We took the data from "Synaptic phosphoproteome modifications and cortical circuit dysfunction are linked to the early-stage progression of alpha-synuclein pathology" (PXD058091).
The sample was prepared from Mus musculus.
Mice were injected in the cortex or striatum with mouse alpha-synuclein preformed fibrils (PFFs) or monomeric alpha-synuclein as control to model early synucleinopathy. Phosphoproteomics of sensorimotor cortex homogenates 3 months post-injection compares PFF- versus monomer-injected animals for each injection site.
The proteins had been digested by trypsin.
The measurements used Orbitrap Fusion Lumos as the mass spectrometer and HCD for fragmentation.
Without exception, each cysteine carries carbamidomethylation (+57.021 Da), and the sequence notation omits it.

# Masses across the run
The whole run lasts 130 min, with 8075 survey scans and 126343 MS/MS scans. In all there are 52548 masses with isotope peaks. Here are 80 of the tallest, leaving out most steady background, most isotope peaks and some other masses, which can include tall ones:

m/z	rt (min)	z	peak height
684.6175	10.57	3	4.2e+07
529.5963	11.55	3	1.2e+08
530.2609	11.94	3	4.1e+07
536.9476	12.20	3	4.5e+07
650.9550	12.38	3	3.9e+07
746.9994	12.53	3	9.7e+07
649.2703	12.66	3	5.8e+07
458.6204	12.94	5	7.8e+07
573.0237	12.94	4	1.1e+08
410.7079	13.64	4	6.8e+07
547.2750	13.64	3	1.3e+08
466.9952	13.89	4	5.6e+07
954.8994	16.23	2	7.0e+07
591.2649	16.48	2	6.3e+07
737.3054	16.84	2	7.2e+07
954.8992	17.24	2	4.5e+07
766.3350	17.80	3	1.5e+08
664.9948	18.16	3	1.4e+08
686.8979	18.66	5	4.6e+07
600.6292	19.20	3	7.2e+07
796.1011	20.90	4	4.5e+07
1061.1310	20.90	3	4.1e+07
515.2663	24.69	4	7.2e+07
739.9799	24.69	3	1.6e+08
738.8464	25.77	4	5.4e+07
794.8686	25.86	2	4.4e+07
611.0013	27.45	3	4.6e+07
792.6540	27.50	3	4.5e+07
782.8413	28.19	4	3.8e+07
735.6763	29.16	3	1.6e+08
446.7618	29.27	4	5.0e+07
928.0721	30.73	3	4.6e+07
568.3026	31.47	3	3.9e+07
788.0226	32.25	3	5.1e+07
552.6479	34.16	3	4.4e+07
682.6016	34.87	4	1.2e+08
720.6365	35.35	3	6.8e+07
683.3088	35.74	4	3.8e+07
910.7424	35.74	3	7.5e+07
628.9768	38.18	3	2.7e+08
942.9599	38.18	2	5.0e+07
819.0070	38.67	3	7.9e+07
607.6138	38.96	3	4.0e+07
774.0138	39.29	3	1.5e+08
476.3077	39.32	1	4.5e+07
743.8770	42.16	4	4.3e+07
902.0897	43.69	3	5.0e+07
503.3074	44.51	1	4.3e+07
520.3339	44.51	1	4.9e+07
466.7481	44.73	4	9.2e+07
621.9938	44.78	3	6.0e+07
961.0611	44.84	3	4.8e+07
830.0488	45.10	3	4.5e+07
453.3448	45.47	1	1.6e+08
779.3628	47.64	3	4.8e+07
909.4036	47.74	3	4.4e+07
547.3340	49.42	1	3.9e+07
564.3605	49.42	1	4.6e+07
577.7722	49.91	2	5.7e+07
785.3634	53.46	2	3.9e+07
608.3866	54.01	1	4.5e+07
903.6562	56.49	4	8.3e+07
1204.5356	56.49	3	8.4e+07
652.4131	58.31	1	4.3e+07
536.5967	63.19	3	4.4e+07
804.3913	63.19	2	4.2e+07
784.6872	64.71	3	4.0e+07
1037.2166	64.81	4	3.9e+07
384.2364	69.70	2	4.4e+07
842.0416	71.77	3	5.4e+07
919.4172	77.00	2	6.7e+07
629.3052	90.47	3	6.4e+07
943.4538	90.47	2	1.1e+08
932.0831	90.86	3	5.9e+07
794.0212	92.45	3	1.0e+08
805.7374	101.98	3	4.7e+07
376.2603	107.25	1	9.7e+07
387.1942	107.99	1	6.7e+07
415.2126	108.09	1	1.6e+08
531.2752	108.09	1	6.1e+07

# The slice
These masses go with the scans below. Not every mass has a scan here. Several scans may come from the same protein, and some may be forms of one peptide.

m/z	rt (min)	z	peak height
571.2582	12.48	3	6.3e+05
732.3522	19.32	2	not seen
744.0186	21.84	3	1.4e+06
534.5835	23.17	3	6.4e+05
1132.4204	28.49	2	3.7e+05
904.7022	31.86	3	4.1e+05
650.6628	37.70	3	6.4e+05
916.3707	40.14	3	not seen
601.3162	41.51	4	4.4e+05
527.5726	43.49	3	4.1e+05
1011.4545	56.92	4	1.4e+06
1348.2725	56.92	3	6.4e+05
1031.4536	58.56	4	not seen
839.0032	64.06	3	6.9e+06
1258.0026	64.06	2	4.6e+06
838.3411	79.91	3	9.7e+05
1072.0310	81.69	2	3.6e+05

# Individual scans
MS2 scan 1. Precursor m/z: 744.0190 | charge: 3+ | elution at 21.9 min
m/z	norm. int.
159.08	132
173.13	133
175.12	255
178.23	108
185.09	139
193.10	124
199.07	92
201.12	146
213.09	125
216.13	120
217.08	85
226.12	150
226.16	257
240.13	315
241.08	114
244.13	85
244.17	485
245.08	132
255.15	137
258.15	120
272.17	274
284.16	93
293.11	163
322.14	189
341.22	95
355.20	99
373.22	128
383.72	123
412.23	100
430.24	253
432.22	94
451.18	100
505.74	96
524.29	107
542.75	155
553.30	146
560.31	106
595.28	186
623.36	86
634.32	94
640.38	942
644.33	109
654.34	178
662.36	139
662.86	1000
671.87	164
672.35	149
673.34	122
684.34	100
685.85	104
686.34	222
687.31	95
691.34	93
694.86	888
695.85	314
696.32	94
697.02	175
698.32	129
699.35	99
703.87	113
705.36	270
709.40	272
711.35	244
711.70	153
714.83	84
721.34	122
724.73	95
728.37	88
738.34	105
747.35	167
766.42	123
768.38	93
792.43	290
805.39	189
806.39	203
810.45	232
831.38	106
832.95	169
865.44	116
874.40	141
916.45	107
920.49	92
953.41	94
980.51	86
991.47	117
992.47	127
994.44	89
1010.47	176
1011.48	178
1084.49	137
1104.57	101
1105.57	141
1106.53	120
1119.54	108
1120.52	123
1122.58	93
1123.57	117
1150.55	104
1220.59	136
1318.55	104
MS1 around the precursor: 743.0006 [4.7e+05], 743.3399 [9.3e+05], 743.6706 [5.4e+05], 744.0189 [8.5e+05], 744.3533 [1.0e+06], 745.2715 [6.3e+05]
Leading candidate: TGYETSKKDPSQTS[+79.9663]PLGTPR
Confidence: confident
Protein: Pleckstrin homology domain-containing family A member 6 (Plekha6, Q7TQG1)
Matched peaks: y1 = 175.12, y2 = 272.17, y3 = 373.22, y4 = 430.24, y6 = 640.38, b2 = 159.08, b3 = 322.14, b4 = 451.18, b9 = 1010.47, b9^2+ = 505.74, y2-NH3 = 255.15, y4-H2O = 412.23, y7-H3PO4 = 709.40, y7-H3PO4^2+ = 355.20, y8-H3PO4 = 810.45, y11-H3PO4 = 1122.58, y12-NH3 = 1318.55, b9-H2O = 992.47, precursor-H3PO4^3+ = 711.35, precursor-NH3^3+ = 738.34, b9 isotope = 1011.48

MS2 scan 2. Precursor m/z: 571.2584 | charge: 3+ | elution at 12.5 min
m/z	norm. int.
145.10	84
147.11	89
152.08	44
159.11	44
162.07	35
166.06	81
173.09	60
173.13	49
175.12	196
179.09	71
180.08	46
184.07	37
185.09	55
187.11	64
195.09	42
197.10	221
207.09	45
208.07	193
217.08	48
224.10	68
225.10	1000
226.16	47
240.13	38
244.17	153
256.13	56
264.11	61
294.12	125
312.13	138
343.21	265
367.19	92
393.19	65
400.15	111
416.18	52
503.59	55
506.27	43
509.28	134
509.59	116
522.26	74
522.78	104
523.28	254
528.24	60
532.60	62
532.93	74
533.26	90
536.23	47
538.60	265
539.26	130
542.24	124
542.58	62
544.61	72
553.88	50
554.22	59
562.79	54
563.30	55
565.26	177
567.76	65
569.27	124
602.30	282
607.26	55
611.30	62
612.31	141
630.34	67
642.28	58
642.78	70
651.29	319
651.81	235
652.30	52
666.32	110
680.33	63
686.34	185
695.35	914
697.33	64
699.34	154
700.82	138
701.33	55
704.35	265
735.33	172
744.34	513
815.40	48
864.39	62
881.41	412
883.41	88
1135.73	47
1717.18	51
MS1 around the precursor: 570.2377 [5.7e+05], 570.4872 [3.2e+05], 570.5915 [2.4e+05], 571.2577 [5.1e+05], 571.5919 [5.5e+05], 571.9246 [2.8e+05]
Leading candidate: SHSVPRS[+79.9663]PSQGSYSR
Confidence: confident
Protein: Pleckstrin homology domain-containing family A member 6 (Plekha6, Q7TQG1)
Matched peaks: y1 = 175.12, y5 = 569.27, y6 = 697.33, y8 = 881.41, y11^2+ = 651.29, y12^2+ = 700.82, y13^2+ = 744.34, y14^3+ = 542.24, b2 = 225.10, b3 = 312.13, b7^2+ = 416.18, y8-NH3 = 864.39, y11-H3PO4^2+ = 602.30, y11-H2O^2+ = 642.28, y13-H3PO4^2+ = 695.35, y13-H2O^2+ = 735.33, b2-H2O = 207.09, b3-H2O = 294.12, b4-H2O = 393.19, b7-H3PO4^2+ = 367.19, a2 = 197.10, precursor-H3PO4^3+ = 538.60, precursor-H2O^3+ = 565.26, int SV-CO = 159.11, int PS = 185.09, int SV = 187.11, y11-H2O^2+ isotope = 642.78

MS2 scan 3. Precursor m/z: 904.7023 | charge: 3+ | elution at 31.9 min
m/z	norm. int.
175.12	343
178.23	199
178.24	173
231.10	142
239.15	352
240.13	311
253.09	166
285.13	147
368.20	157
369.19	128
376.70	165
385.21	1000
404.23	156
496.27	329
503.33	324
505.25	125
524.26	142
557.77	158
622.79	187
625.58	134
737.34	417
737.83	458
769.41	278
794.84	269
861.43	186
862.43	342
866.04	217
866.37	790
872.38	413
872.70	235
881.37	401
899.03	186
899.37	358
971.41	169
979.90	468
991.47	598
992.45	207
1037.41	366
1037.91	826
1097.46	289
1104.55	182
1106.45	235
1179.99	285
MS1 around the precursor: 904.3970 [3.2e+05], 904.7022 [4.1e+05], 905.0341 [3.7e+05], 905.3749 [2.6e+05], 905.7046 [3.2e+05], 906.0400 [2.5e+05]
Leading candidate: QKFHDS[+79.9663]EGDDTEETEDYRQFR
Confidence: fairly confident
Protein: Bcl-2-associated transcription factor 1 (Bclaf1, Q8K019)
Matched peaks: y1 = 175.12, y5 = 769.41, y5^2+ = 385.21, y8^2+ = 557.77, y11^2+ = 737.34, y12^2+ = 794.84, b3 = 404.23, y5-NH3^2+ = 376.70, y16-H3PO4^2+ = 979.90, y17-H3PO4^2+ = 1037.41, b2-H2O = 239.15, b2-NH3 = 240.13, b4-NH3 = 524.26, precursor-NH3^3+ = 899.03, y11^2+ isotope = 737.83, precursor-NH3^3+ isotope = 899.37, y17-H3PO4^2+ isotope = 1037.91

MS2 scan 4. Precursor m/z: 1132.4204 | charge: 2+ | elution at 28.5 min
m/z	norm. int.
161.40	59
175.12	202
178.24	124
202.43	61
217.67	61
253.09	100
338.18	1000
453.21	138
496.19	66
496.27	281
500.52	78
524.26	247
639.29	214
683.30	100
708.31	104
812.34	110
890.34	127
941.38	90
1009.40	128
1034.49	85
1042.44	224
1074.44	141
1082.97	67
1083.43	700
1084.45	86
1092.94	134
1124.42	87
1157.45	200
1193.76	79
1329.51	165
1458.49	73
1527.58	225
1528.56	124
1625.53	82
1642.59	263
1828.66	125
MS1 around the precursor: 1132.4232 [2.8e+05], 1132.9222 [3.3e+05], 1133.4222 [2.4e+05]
Leading candidate: [-17.0265]-QKFHDS[+79.9663]EGDDTEETEDYR
Confidence: confident
Protein: Bcl-2-associated transcription factor 1 (Bclaf1, Q8K019)
Matched peaks: y1 = 175.12, y2 = 338.18, y3 = 453.21, y5 = 683.30, y6 = 812.34, y7 = 941.38, y8 = 1042.44, y9 = 1157.45, y11 = 1329.51, y13 = 1625.53, b4 = 524.26, b5 = 639.29, y13-H3PO4 = 1527.58, y14-H3PO4 = 1642.59, y15-H3PO4^2+ = 890.34, b6-H3PO4 = 708.31, b9-H3PO4 = 1009.40, b10-H3PO4 = 1124.42, b16-H3PO4 = 1828.66, a4 = 496.27, precursor-H3PO4^2+ = 1083.43, int HD = 253.09

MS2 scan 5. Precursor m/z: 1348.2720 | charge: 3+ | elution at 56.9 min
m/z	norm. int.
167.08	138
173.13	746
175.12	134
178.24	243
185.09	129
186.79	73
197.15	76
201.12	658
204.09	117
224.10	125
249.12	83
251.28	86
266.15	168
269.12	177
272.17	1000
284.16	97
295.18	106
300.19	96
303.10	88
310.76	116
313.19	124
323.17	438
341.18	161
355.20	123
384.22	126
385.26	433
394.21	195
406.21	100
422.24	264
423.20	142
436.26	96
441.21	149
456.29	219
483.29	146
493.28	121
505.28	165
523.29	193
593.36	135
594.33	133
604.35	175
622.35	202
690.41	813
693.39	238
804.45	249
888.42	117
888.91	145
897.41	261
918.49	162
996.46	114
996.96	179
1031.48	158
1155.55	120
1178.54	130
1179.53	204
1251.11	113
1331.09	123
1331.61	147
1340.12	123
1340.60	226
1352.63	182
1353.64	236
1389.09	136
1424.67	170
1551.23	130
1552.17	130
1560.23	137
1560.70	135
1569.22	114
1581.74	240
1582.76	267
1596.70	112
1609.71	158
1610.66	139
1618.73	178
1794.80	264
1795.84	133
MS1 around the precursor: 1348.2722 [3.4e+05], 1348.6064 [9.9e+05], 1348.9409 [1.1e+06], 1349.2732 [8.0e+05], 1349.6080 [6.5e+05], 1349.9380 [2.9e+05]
Leading candidate: TVVGPS[+79.9663]VAPGNTAPS[+79.9663]PSSPTSPTPDGTASSEMNNPHAIPR
Confidence: doubtful
Could also be: TVVGPS[+79.9663]VAPGNTAPSPSSPTS[+79.9663]PTPDGTASSEMNNPHAIPR (doubtful); TVVGPS[+79.9663]VAPGNTAPSPSS[+79.9663]PTSPTPDGTASSEMNNPHAIPR (doubtful); TVVGPSVAPGNTAPS[+79.9663]PSSPTS[+79.9663]PTPDGTASSEMNNPHAIPR (doubtful)
These differ only in where the modification sits.
Protein: Protein numb homolog (Numb, Q9QZS3), if the peptide is right
Matched peaks, assuming the first: y1 = 175.12, y2 = 272.17, y3 = 385.26, y4 = 456.29, y5 = 593.36, y6 = 690.41, y7 = 804.45, y8 = 918.49, y12 = 1352.63, y15 = 1581.74, y17^2+ = 897.41, y19^2+ = 996.46, b2 = 201.12, b3 = 300.19, b9 = 888.42, y7-NH3^2+ = 394.21, y17-NH3^2+ = 888.91, y20-NH3^2+ = 1031.48, y36-H3PO4^2+ = 1794.80, b5-H2O = 436.26, b6-H3PO4 = 523.29, b7-H3PO4 = 622.35, b8-H3PO4 = 693.39, a2 = 173.13, int PS-H2O = 167.08, int PS = 185.09, int PGN = 269.12, int PGNTA = 441.21, y19^2+ isotope = 996.96, y12 isotope = 1353.64

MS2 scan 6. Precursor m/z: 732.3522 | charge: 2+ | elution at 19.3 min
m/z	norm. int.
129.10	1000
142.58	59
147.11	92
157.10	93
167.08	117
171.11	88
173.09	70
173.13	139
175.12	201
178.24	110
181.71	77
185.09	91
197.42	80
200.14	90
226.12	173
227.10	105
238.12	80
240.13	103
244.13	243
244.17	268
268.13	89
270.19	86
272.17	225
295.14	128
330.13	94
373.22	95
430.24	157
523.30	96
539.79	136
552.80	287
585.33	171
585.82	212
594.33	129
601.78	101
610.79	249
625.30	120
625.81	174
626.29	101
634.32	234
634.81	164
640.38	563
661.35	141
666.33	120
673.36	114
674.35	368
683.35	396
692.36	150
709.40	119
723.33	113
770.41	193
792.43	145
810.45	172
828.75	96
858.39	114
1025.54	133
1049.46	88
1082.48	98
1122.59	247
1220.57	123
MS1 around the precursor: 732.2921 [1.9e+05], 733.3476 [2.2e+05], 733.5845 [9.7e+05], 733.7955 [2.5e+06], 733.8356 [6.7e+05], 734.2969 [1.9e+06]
Against scan 1, the neutral mass is about 766.35 Da lighter. Recurring here: scan 1's y1, y2, y3, y4 and y6. Shifted by that mass: that scan's b9 to 244.13 (b2 here).
Leading candidate: KDPSQTS[+79.9663]PLGTPR
Confidence: fairly confident
Protein: Pleckstrin homology domain-containing family A member 6 (Plekha6, Q7TQG1)
Matched peaks: y1 = 175.12, y2 = 272.17, y3 = 373.22, y4 = 430.24, y6 = 640.38, y11 = 1220.57, y11^2+ = 610.79, b2 = 244.13, y7-H3PO4 = 709.40, y8-H3PO4 = 810.45, y10-H3PO4 = 1025.54, y11-H3PO4 = 1122.59, y11-H2O^2+ = 601.78, b2-H2O = 226.12, b2-NH3 = 227.10

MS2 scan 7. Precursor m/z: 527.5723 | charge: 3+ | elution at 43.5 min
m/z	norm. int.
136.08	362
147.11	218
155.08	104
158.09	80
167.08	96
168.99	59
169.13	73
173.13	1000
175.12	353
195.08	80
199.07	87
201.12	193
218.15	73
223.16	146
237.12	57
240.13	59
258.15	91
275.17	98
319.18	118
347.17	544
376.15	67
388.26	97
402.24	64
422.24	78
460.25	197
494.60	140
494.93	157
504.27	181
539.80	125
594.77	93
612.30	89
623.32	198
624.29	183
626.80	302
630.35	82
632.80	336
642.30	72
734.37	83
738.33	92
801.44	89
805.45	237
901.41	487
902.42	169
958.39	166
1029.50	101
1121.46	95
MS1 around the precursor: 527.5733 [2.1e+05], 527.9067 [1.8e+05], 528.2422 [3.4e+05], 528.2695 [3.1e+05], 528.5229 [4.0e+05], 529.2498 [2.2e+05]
Leading candidate: SISS[+79.9663]PKYDYLGDR
Confidence: leaning
Could also be: SIS[+79.9663]SPKYDYLGDR (doubtful)
These differ only in where the modification sits.
Protein: Pleckstrin homology domain-containing family A member 6 (Plekha6, Q7TQG1)
Matched peaks, assuming the first: y1 = 175.12, y3 = 347.17, y4 = 460.25, y5 = 623.32, y7 = 901.41, y8 = 1029.50, b2 = 201.12, b8 = 958.39, b9 = 1121.46, y1-NH3 = 158.09, a2 = 173.13, imm(Y) = 136.08

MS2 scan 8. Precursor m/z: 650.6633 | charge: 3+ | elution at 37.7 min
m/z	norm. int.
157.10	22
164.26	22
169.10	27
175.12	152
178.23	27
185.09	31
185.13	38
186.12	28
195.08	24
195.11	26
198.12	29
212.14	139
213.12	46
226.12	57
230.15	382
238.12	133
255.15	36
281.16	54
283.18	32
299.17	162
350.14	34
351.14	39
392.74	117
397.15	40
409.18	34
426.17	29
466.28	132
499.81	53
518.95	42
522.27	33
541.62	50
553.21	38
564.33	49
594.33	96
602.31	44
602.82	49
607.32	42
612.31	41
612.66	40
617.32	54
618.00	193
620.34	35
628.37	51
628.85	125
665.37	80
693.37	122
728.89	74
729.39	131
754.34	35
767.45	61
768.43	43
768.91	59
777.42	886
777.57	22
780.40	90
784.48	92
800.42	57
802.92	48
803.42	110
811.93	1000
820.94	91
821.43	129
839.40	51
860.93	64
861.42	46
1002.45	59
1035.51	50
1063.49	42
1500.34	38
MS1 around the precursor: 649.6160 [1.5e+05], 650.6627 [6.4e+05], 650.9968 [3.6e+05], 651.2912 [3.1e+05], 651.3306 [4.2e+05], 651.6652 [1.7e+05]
Leading candidate: TKS[+79.9663]PAEEELTPSAVVRR
Confidence: confident
Protein: Pleckstrin homology domain-containing family A member 6 (Plekha6, Q7TQG1)
Matched peaks: y1 = 175.12, y7 = 784.48, y7^2+ = 392.74, y9^2+ = 499.81, y10^2+ = 564.33, y11^2+ = 628.85, y12^2+ = 693.37, y13^2+ = 728.89, y14^2+ = 777.42, y15^2+ = 860.93, b2 = 230.15, b3 = 397.15, y7-NH3 = 767.45, y11-NH3^2+ = 620.34, y14-NH3^2+ = 768.91, y15-H3PO4^2+ = 811.93, b2-H2O = 212.14, b2-NH3 = 213.12, b3-H3PO4 = 299.17, precursor-H3PO4^3+ = 618.00, int PS-CO = 157.10, int PA = 169.10, int PS = 185.09, y13^2+ isotope = 729.39

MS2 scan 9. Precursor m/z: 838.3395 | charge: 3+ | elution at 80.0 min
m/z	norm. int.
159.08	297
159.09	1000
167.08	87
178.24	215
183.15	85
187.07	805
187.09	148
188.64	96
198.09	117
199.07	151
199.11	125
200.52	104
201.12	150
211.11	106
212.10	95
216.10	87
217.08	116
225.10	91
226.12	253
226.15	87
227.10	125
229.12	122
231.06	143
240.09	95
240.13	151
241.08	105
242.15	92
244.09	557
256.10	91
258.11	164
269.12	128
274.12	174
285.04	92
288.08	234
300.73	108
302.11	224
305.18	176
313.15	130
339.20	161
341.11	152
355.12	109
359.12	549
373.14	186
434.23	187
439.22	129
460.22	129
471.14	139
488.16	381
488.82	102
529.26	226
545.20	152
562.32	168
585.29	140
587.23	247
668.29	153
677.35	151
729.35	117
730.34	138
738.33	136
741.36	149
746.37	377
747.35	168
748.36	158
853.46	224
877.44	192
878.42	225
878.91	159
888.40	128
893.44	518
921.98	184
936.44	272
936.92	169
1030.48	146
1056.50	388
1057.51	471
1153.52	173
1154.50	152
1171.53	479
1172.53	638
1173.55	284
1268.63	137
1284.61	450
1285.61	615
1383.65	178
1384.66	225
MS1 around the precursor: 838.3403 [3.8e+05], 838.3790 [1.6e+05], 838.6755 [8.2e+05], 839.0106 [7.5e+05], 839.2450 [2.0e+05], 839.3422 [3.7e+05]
Leading candidate: ADGDWDDQEVLDYFS[+79.9663]DKESAK
Confidence: confident
Protein: Bcl-2-associated transcription factor 1 (Bclaf1, Q8K019)
Matched peaks: y3 = 305.18, y4 = 434.23, y5 = 562.32, y6 = 677.35, y9 = 1154.50, b2 = 187.07, b3 = 244.09, b4 = 359.12, b5 = 545.20, y2-NH3 = 201.12, y7-H3PO4 = 746.37, y8-H3PO4 = 893.44, y9-H3PO4 = 1056.50, y10-H3PO4 = 1171.53, y11-H3PO4 = 1284.61, y15-H3PO4^2+ = 878.42, b4-H2O = 341.11, a2 = 159.08, a3 = 216.10, int DGD = 288.08, int DQE-H2O = 355.12, int DQE = 373.14, int DDQE = 488.16, imm(W) = 159.09, y9-H3PO4 isotope = 1057.51, y10-H3PO4 isotope = 1172.53, y11-H3PO4 isotope = 1285.61

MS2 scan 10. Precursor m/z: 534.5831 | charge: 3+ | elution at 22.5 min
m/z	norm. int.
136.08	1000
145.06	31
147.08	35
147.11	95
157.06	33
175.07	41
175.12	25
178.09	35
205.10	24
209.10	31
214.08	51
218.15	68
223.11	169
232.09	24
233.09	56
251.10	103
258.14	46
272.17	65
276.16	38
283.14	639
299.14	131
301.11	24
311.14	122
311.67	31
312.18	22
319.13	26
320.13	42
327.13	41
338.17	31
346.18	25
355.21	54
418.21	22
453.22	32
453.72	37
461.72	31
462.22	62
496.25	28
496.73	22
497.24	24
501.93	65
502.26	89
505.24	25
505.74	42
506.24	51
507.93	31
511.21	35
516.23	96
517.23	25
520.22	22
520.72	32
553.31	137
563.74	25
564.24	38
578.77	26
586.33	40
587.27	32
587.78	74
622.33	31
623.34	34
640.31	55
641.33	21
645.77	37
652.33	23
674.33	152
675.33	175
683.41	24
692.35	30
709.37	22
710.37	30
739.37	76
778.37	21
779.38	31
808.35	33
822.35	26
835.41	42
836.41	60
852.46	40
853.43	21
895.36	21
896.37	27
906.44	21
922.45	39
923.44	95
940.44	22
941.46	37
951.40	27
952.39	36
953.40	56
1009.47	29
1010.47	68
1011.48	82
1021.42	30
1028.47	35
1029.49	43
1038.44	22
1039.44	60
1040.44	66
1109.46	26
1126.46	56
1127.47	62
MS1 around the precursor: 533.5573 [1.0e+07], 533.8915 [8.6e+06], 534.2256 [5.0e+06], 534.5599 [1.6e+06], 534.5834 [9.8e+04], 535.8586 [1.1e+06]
Leading candidate: no peptide assigned

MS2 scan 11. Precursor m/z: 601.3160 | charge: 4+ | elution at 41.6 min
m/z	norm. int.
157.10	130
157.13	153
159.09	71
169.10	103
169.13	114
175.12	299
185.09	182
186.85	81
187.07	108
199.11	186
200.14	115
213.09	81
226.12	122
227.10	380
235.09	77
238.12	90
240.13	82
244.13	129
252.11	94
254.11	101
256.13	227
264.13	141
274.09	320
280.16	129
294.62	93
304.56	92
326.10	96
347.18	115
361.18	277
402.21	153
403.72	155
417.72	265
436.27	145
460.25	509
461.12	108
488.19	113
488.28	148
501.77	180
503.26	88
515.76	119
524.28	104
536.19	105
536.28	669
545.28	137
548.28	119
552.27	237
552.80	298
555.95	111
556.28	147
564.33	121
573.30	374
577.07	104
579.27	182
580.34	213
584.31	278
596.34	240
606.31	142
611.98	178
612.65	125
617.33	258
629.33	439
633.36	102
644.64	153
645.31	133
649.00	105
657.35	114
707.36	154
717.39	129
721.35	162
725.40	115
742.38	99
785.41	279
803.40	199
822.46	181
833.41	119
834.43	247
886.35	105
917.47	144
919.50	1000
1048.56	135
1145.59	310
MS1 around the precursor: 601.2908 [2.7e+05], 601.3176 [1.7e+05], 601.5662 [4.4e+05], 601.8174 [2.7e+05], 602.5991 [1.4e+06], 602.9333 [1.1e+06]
Leading candidate: RRS[+79.9663]LQLPASPAPEPSTRPAYK
Confidence: fairly confident
Protein: Pleckstrin homology domain-containing family A member 6 (Plekha6, Q7TQG1)
Matched peaks: y7 = 822.46, y8 = 919.50, y8^2+ = 460.25, y9 = 1048.56, y10 = 1145.59, y10^2+ = 573.30, y12^2+ = 657.35, b5 = 721.35, b5^2+ = 361.18, b6 = 834.43, b6^2+ = 417.72, b8^2+ = 501.77, b9^2+ = 545.28, b11^2+ = 629.33, b13^2+ = 742.38, y9-H2O^2+ = 515.76, b9-H2O^2+ = 536.28, b11-H3PO4^2+ = 580.34, int PAS-H2O = 238.12, int PAS = 256.13

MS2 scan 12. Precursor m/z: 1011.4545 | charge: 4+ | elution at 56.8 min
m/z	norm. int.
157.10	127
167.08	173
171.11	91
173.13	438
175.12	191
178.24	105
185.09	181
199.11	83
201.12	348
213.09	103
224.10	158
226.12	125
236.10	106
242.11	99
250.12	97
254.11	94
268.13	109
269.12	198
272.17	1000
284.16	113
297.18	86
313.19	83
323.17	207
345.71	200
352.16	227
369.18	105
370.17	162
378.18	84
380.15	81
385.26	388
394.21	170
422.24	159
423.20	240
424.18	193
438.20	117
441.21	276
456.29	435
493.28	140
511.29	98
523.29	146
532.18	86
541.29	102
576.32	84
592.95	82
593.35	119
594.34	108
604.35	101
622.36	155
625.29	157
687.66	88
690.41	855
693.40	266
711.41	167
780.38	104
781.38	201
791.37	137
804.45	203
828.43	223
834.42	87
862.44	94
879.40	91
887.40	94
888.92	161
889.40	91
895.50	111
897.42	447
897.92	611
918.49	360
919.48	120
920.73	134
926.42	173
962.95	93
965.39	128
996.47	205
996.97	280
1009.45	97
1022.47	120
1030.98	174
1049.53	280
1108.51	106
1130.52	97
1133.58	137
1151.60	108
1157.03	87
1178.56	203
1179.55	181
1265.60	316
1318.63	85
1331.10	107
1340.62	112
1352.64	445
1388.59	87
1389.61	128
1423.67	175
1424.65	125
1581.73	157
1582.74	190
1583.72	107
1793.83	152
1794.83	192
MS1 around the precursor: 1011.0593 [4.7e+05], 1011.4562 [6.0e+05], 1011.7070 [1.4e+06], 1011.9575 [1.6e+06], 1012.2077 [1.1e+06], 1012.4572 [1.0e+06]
Leading candidate: TVVGPSVAPGNTAPSPSS[+79.9663]PTS[+79.9663]PTPDGTASSEMNNPHAIPR
Confidence: tentative
Could also be: TVVGPSVAPGNTAPS[+79.9663]PSSPTS[+79.9663]PTPDGTASSEMNNPHAIPR (doubtful); TVVGPSVAPGNTAPSPS[+79.9663]SPTS[+79.9663]PTPDGTASSEMNNPHAIPR (doubtful)
These differ only in where the modification sits.
Protein: Protein numb homolog (Numb, Q9QZS3)
Matched peaks, assuming the first: y1 = 175.12, y2 = 272.17, y3 = 385.26, y4 = 456.29, y5 = 593.35, y5^2+ = 297.18, y6 = 690.41, y6^2+ = 345.71, y7 = 804.45, y8 = 918.49, y9 = 1049.53, y10 = 1178.56, y11 = 1265.60, y12 = 1352.64, y13 = 1423.67, y15 = 1581.73, y15^2+ = 791.37, y17 = 1793.83, y17^2+ = 897.42, y19^2+ = 996.47, b2 = 201.12, b8 = 711.41, b13 = 1151.60, y5-NH3 = 576.32, y7-NH3^2+ = 394.21, y17-NH3^2+ = 888.92, y20-H3PO4^2+ = 1030.98, y36-H3PO4^2+ = 1794.83, b6-H2O = 523.29, b7-H2O = 622.36, b8-H2O = 693.40, b13-H2O = 1133.58, a2 = 173.13, int VG = 157.10, int PS-H2O = 167.08, int VA = 171.11, int PS = 185.09, int PT = 199.11, int PD = 213.09, int GPS-H2O = 224.10, int APG = 226.12, int GPS = 242.11, int PGN = 269.12, int PSV = 284.16, int PSPS = 369.18, int PGNT = 370.17, int PGNTA = 441.21, y17^2+ isotope = 897.92, y19^2+ isotope = 996.97, y15 isotope = 1582.74

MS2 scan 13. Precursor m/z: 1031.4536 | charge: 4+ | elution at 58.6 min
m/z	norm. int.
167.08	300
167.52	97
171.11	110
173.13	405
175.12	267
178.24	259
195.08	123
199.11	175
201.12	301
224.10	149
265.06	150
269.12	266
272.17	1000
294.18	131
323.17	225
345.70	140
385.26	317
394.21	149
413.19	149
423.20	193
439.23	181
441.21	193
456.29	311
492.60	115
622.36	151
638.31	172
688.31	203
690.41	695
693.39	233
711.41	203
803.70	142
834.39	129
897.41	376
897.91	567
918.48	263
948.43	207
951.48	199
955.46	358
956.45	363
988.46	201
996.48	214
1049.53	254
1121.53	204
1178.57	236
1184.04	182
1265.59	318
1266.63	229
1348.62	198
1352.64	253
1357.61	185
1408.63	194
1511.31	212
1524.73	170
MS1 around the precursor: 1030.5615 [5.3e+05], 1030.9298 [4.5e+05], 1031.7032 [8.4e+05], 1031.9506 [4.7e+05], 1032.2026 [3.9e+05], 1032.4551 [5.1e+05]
Leading candidate: TVVGPSVAPGNTAPS[+79.9663]PS[+79.9663]SPTS[+79.9663]PTPDGTASSEMNNPHAIPR
Confidence: doubtful
Could also be: TVVGPSVAPGNT[+79.9663]APS[+79.9663]PSSPTS[+79.9663]PTPDGTASSEMNNPHAIPR (doubtful); TVVGPSVAPGNTAPS[+79.9663]PS[+79.9663]S[+79.9663]PTSPTPDGTASSEMNNPHAIPR (doubtful); TVVGPSVAPGNT[+79.9663]APS[+79.9663]PSS[+79.9663]PTSPTPDGTASSEMNNPHAIPR (doubtful)
These differ only in where the modification sits.
Protein: Protein numb homolog (Numb, Q9QZS3), if the peptide is right
Matched peaks, assuming the first: y1 = 175.12, y2 = 272.17, y3 = 385.26, y4 = 456.29, y6 = 690.41, y6^2+ = 345.70, y8 = 918.48, y9 = 1049.53, y10 = 1178.57, y11 = 1265.59, y12 = 1352.64, y14 = 1524.73, y17^2+ = 897.41, b2 = 201.12, b8 = 711.41, y7-NH3^2+ = 394.21, b7-H2O = 622.36, b8-H2O = 693.39, a2 = 173.13, int VA = 171.11, int PT = 199.11, int PS[+79.9663] = 265.06, int PGN = 269.12, int PGNTA = 441.21, y17^2+ isotope = 897.91

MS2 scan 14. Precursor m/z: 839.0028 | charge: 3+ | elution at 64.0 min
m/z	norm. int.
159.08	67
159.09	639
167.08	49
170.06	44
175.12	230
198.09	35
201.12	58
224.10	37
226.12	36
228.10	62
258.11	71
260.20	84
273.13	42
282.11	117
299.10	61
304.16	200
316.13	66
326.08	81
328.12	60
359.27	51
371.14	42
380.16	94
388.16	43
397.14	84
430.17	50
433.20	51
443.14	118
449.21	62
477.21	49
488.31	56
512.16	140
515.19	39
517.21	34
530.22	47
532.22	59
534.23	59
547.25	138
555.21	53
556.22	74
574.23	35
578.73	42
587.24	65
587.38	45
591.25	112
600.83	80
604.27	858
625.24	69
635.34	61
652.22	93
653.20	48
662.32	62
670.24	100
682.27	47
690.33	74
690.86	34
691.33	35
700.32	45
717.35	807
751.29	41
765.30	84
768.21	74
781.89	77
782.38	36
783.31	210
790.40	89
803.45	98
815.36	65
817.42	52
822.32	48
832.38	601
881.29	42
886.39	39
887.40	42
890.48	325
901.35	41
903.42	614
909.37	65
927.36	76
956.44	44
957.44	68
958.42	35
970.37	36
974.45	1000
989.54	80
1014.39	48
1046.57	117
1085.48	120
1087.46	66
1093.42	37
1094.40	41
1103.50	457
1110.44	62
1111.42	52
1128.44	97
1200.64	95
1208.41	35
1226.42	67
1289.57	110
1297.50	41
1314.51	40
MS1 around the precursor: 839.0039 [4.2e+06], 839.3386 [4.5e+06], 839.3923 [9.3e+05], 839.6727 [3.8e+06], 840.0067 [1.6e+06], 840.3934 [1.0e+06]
Leading candidate: SAS[+79.9663]PDDDLGSSNWEAADLGNEER
Confidence: fairly confident
Protein: Small acidic protein (Smap, Q9R0P4)
Matched peaks: y1 = 175.12, y2 = 304.16, y3 = 433.20, y4 = 547.25, y5 = 604.27, y6 = 717.35, y7 = 832.38, y8 = 903.42, y9 = 974.45, y10 = 1103.50, y11 = 1289.57, b2 = 159.08, b3 = 326.08, b7 = 768.21, b8 = 881.29, b12 = 1226.42, y4-NH3 = 530.22, y5-NH3 = 587.24, y7-NH3 = 815.36, y8-NH3 = 886.39, y9-H2O = 956.44, y9-NH3 = 957.44, y10-H2O = 1085.48, b3-H3PO4 = 228.10, b6-H3PO4 = 555.21, b7-H3PO4 = 670.24, b8-H3PO4 = 783.31, b10-H3PO4 = 927.36, b11-H3PO4 = 1014.39, b12-H3PO4 = 1128.44, b12-H2O = 1208.41, b13-H3PO4 = 1314.51, int AAD = 258.11, int WE = 316.13, int PDD = 328.12, int SNW = 388.16, int NWE = 430.17, int PDDD = 443.14, int SNWE = 517.21, int PDDDL = 556.22, imm(W) = 159.09, y8-NH3 isotope = 887.40

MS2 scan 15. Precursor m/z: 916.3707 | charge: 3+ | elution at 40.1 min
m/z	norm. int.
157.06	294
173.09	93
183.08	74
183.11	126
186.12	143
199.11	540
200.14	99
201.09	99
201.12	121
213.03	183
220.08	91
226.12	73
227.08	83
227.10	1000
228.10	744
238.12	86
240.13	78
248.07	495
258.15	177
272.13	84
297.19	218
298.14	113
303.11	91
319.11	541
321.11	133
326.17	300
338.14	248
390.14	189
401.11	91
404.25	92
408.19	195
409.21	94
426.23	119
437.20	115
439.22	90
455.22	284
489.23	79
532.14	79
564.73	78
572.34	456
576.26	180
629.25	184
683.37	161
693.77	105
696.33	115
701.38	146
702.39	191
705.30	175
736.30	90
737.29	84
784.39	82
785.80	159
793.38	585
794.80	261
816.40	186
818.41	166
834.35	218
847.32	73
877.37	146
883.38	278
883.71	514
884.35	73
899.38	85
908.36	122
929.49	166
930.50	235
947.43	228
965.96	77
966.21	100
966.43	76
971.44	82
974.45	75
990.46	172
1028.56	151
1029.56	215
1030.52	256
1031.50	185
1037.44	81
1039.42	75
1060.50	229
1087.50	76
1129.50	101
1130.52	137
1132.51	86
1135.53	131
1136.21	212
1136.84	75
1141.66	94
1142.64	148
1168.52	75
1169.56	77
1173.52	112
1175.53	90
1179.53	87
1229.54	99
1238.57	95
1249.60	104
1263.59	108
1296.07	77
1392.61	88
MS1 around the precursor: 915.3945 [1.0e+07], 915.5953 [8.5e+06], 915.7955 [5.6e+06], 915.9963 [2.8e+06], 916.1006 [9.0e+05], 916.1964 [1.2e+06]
Leading candidate: EREREDES[+79.9663]EDESDILEESPCGR via the M+1 peak
Confidence: fairly confident
Protein: Nuclear receptor-binding protein 2 (Nrbp2, Q91V36)
Matched peaks: y4 = 489.23, y5 = 576.26, y6 = 705.30, y7 = 834.35, y8 = 947.43, y9 = 1060.50, y10 = 1175.53, b6^2+ = 408.19, y18-H3PO4^2+ = 1039.42, b10-H3PO4^2+ = 629.25, b11-H3PO4^2+ = 693.77, b12-H3PO4^2+ = 737.29, b13-H3PO4^2+ = 794.80, precursor-H3PO4^3+ = 883.38, precursor-H3PO4^3+ isotope = 883.71

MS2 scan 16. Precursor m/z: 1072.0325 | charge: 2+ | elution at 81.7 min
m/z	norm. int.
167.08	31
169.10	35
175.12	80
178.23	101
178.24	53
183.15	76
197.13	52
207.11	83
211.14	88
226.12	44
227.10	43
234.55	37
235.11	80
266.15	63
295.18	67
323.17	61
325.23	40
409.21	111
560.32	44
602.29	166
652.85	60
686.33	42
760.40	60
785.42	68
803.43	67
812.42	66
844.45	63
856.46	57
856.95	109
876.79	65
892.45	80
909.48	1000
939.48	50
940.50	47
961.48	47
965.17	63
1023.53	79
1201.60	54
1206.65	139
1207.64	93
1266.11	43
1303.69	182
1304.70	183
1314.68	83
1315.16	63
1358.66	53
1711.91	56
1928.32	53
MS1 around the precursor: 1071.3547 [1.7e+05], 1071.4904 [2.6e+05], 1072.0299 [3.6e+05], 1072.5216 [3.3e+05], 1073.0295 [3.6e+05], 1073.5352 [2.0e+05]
Leading candidate: AYVPLES[+79.9663]PPTVPPLPNESR
Confidence: fairly confident
Protein: Pleckstrin homology domain-containing family A member 6 (Plekha6, Q7TQG1)
Matched peaks: y1 = 175.12, y5 = 602.29, y7 = 812.42, y8 = 909.48, y11 = 1206.65, y12 = 1303.69, b2 = 235.11, y8-NH3 = 892.45, y16-H3PO4 = 1711.91, y16-H3PO4^2+ = 856.46, a2 = 207.11, int PL-CO = 183.15, int VP = 197.13, int PL = 211.14, y12 isotope = 1304.70

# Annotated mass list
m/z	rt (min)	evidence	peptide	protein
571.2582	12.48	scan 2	SHSVPRS[+79.9663]PSQGSYSR	Plekha6
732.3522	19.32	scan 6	KDPSQTS[+79.9663]PLGTPR	Plekha6
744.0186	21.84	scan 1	TGYETSKKDPSQTS[+79.9663]PLGTPR	Plekha6
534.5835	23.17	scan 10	not assigned	-
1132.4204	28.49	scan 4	[-17.0265]-QKFHDS[+79.9663]EGDDTEETEDYR	Bclaf1
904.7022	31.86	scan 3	QKFHDS[+79.9663]EGDDTEETEDYRQFR	Bclaf1
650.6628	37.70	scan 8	TKS[+79.9663]PAEEELTPSAVVRR	Plekha6
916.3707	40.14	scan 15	EREREDES[+79.9663]EDESDILEESPCGR via the M+1 peak	Nrbp2
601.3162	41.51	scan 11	RRS[+79.9663]LQLPASPAPEPSTRPAYK	Plekha6
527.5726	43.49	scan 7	SISS[+79.9663]PKYDYLGDR (site uncertain)	Plekha6
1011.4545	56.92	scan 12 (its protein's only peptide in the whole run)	TVVGPSVAPGNTAPSPSS[+79.9663]PTS[+79.9663]PTPDGTASSEMNNPHAIPR (site uncertain)	Numb (rests on one peptide)
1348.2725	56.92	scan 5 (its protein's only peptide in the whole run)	TVVGPS[+79.9663]VAPGNTAPS[+79.9663]PSSPTSPTPDGTASSEMNNPHAIPR (only a guess)	Numb, if the peptide is right (rests on one peptide)
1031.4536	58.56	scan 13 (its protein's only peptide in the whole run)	TVVGPSVAPGNTAPS[+79.9663]PS[+79.9663]SPTS[+79.9663]PTPDGTASSEMNNPHAIPR (only a guess)	Numb, if the peptide is right (rests on one peptide)
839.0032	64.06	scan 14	SAS[+79.9663]PDDDLGSSNWEAADLGNEER	Smap
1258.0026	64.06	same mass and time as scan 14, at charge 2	SAS[+79.9663]PDDDLGSSNWEAADLGNEER	Smap
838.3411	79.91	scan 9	ADGDWDDQEVLDYFS[+79.9663]DKESAK	Bclaf1
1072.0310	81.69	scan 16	AYVPLES[+79.9663]PPTVPPLPNESR	Plekha6

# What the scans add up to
- Scans 1, 2, 6, 7, 8, 11 and 16: 7 peptides of Pleckstrin homology domain-containing family A member 6 (Plekha6, Q7TQG1). These scans cover residues 453-467, 503-515, 810-828, 851-870, 899-915 and 965-985 of its 1173 residues.
- Scans 3, 4 and 9: 3 peptides of Bcl-2-associated transcription factor 1 (Bclaf1, Q8K019). These scans cover residues 369-410 of its 919 residues.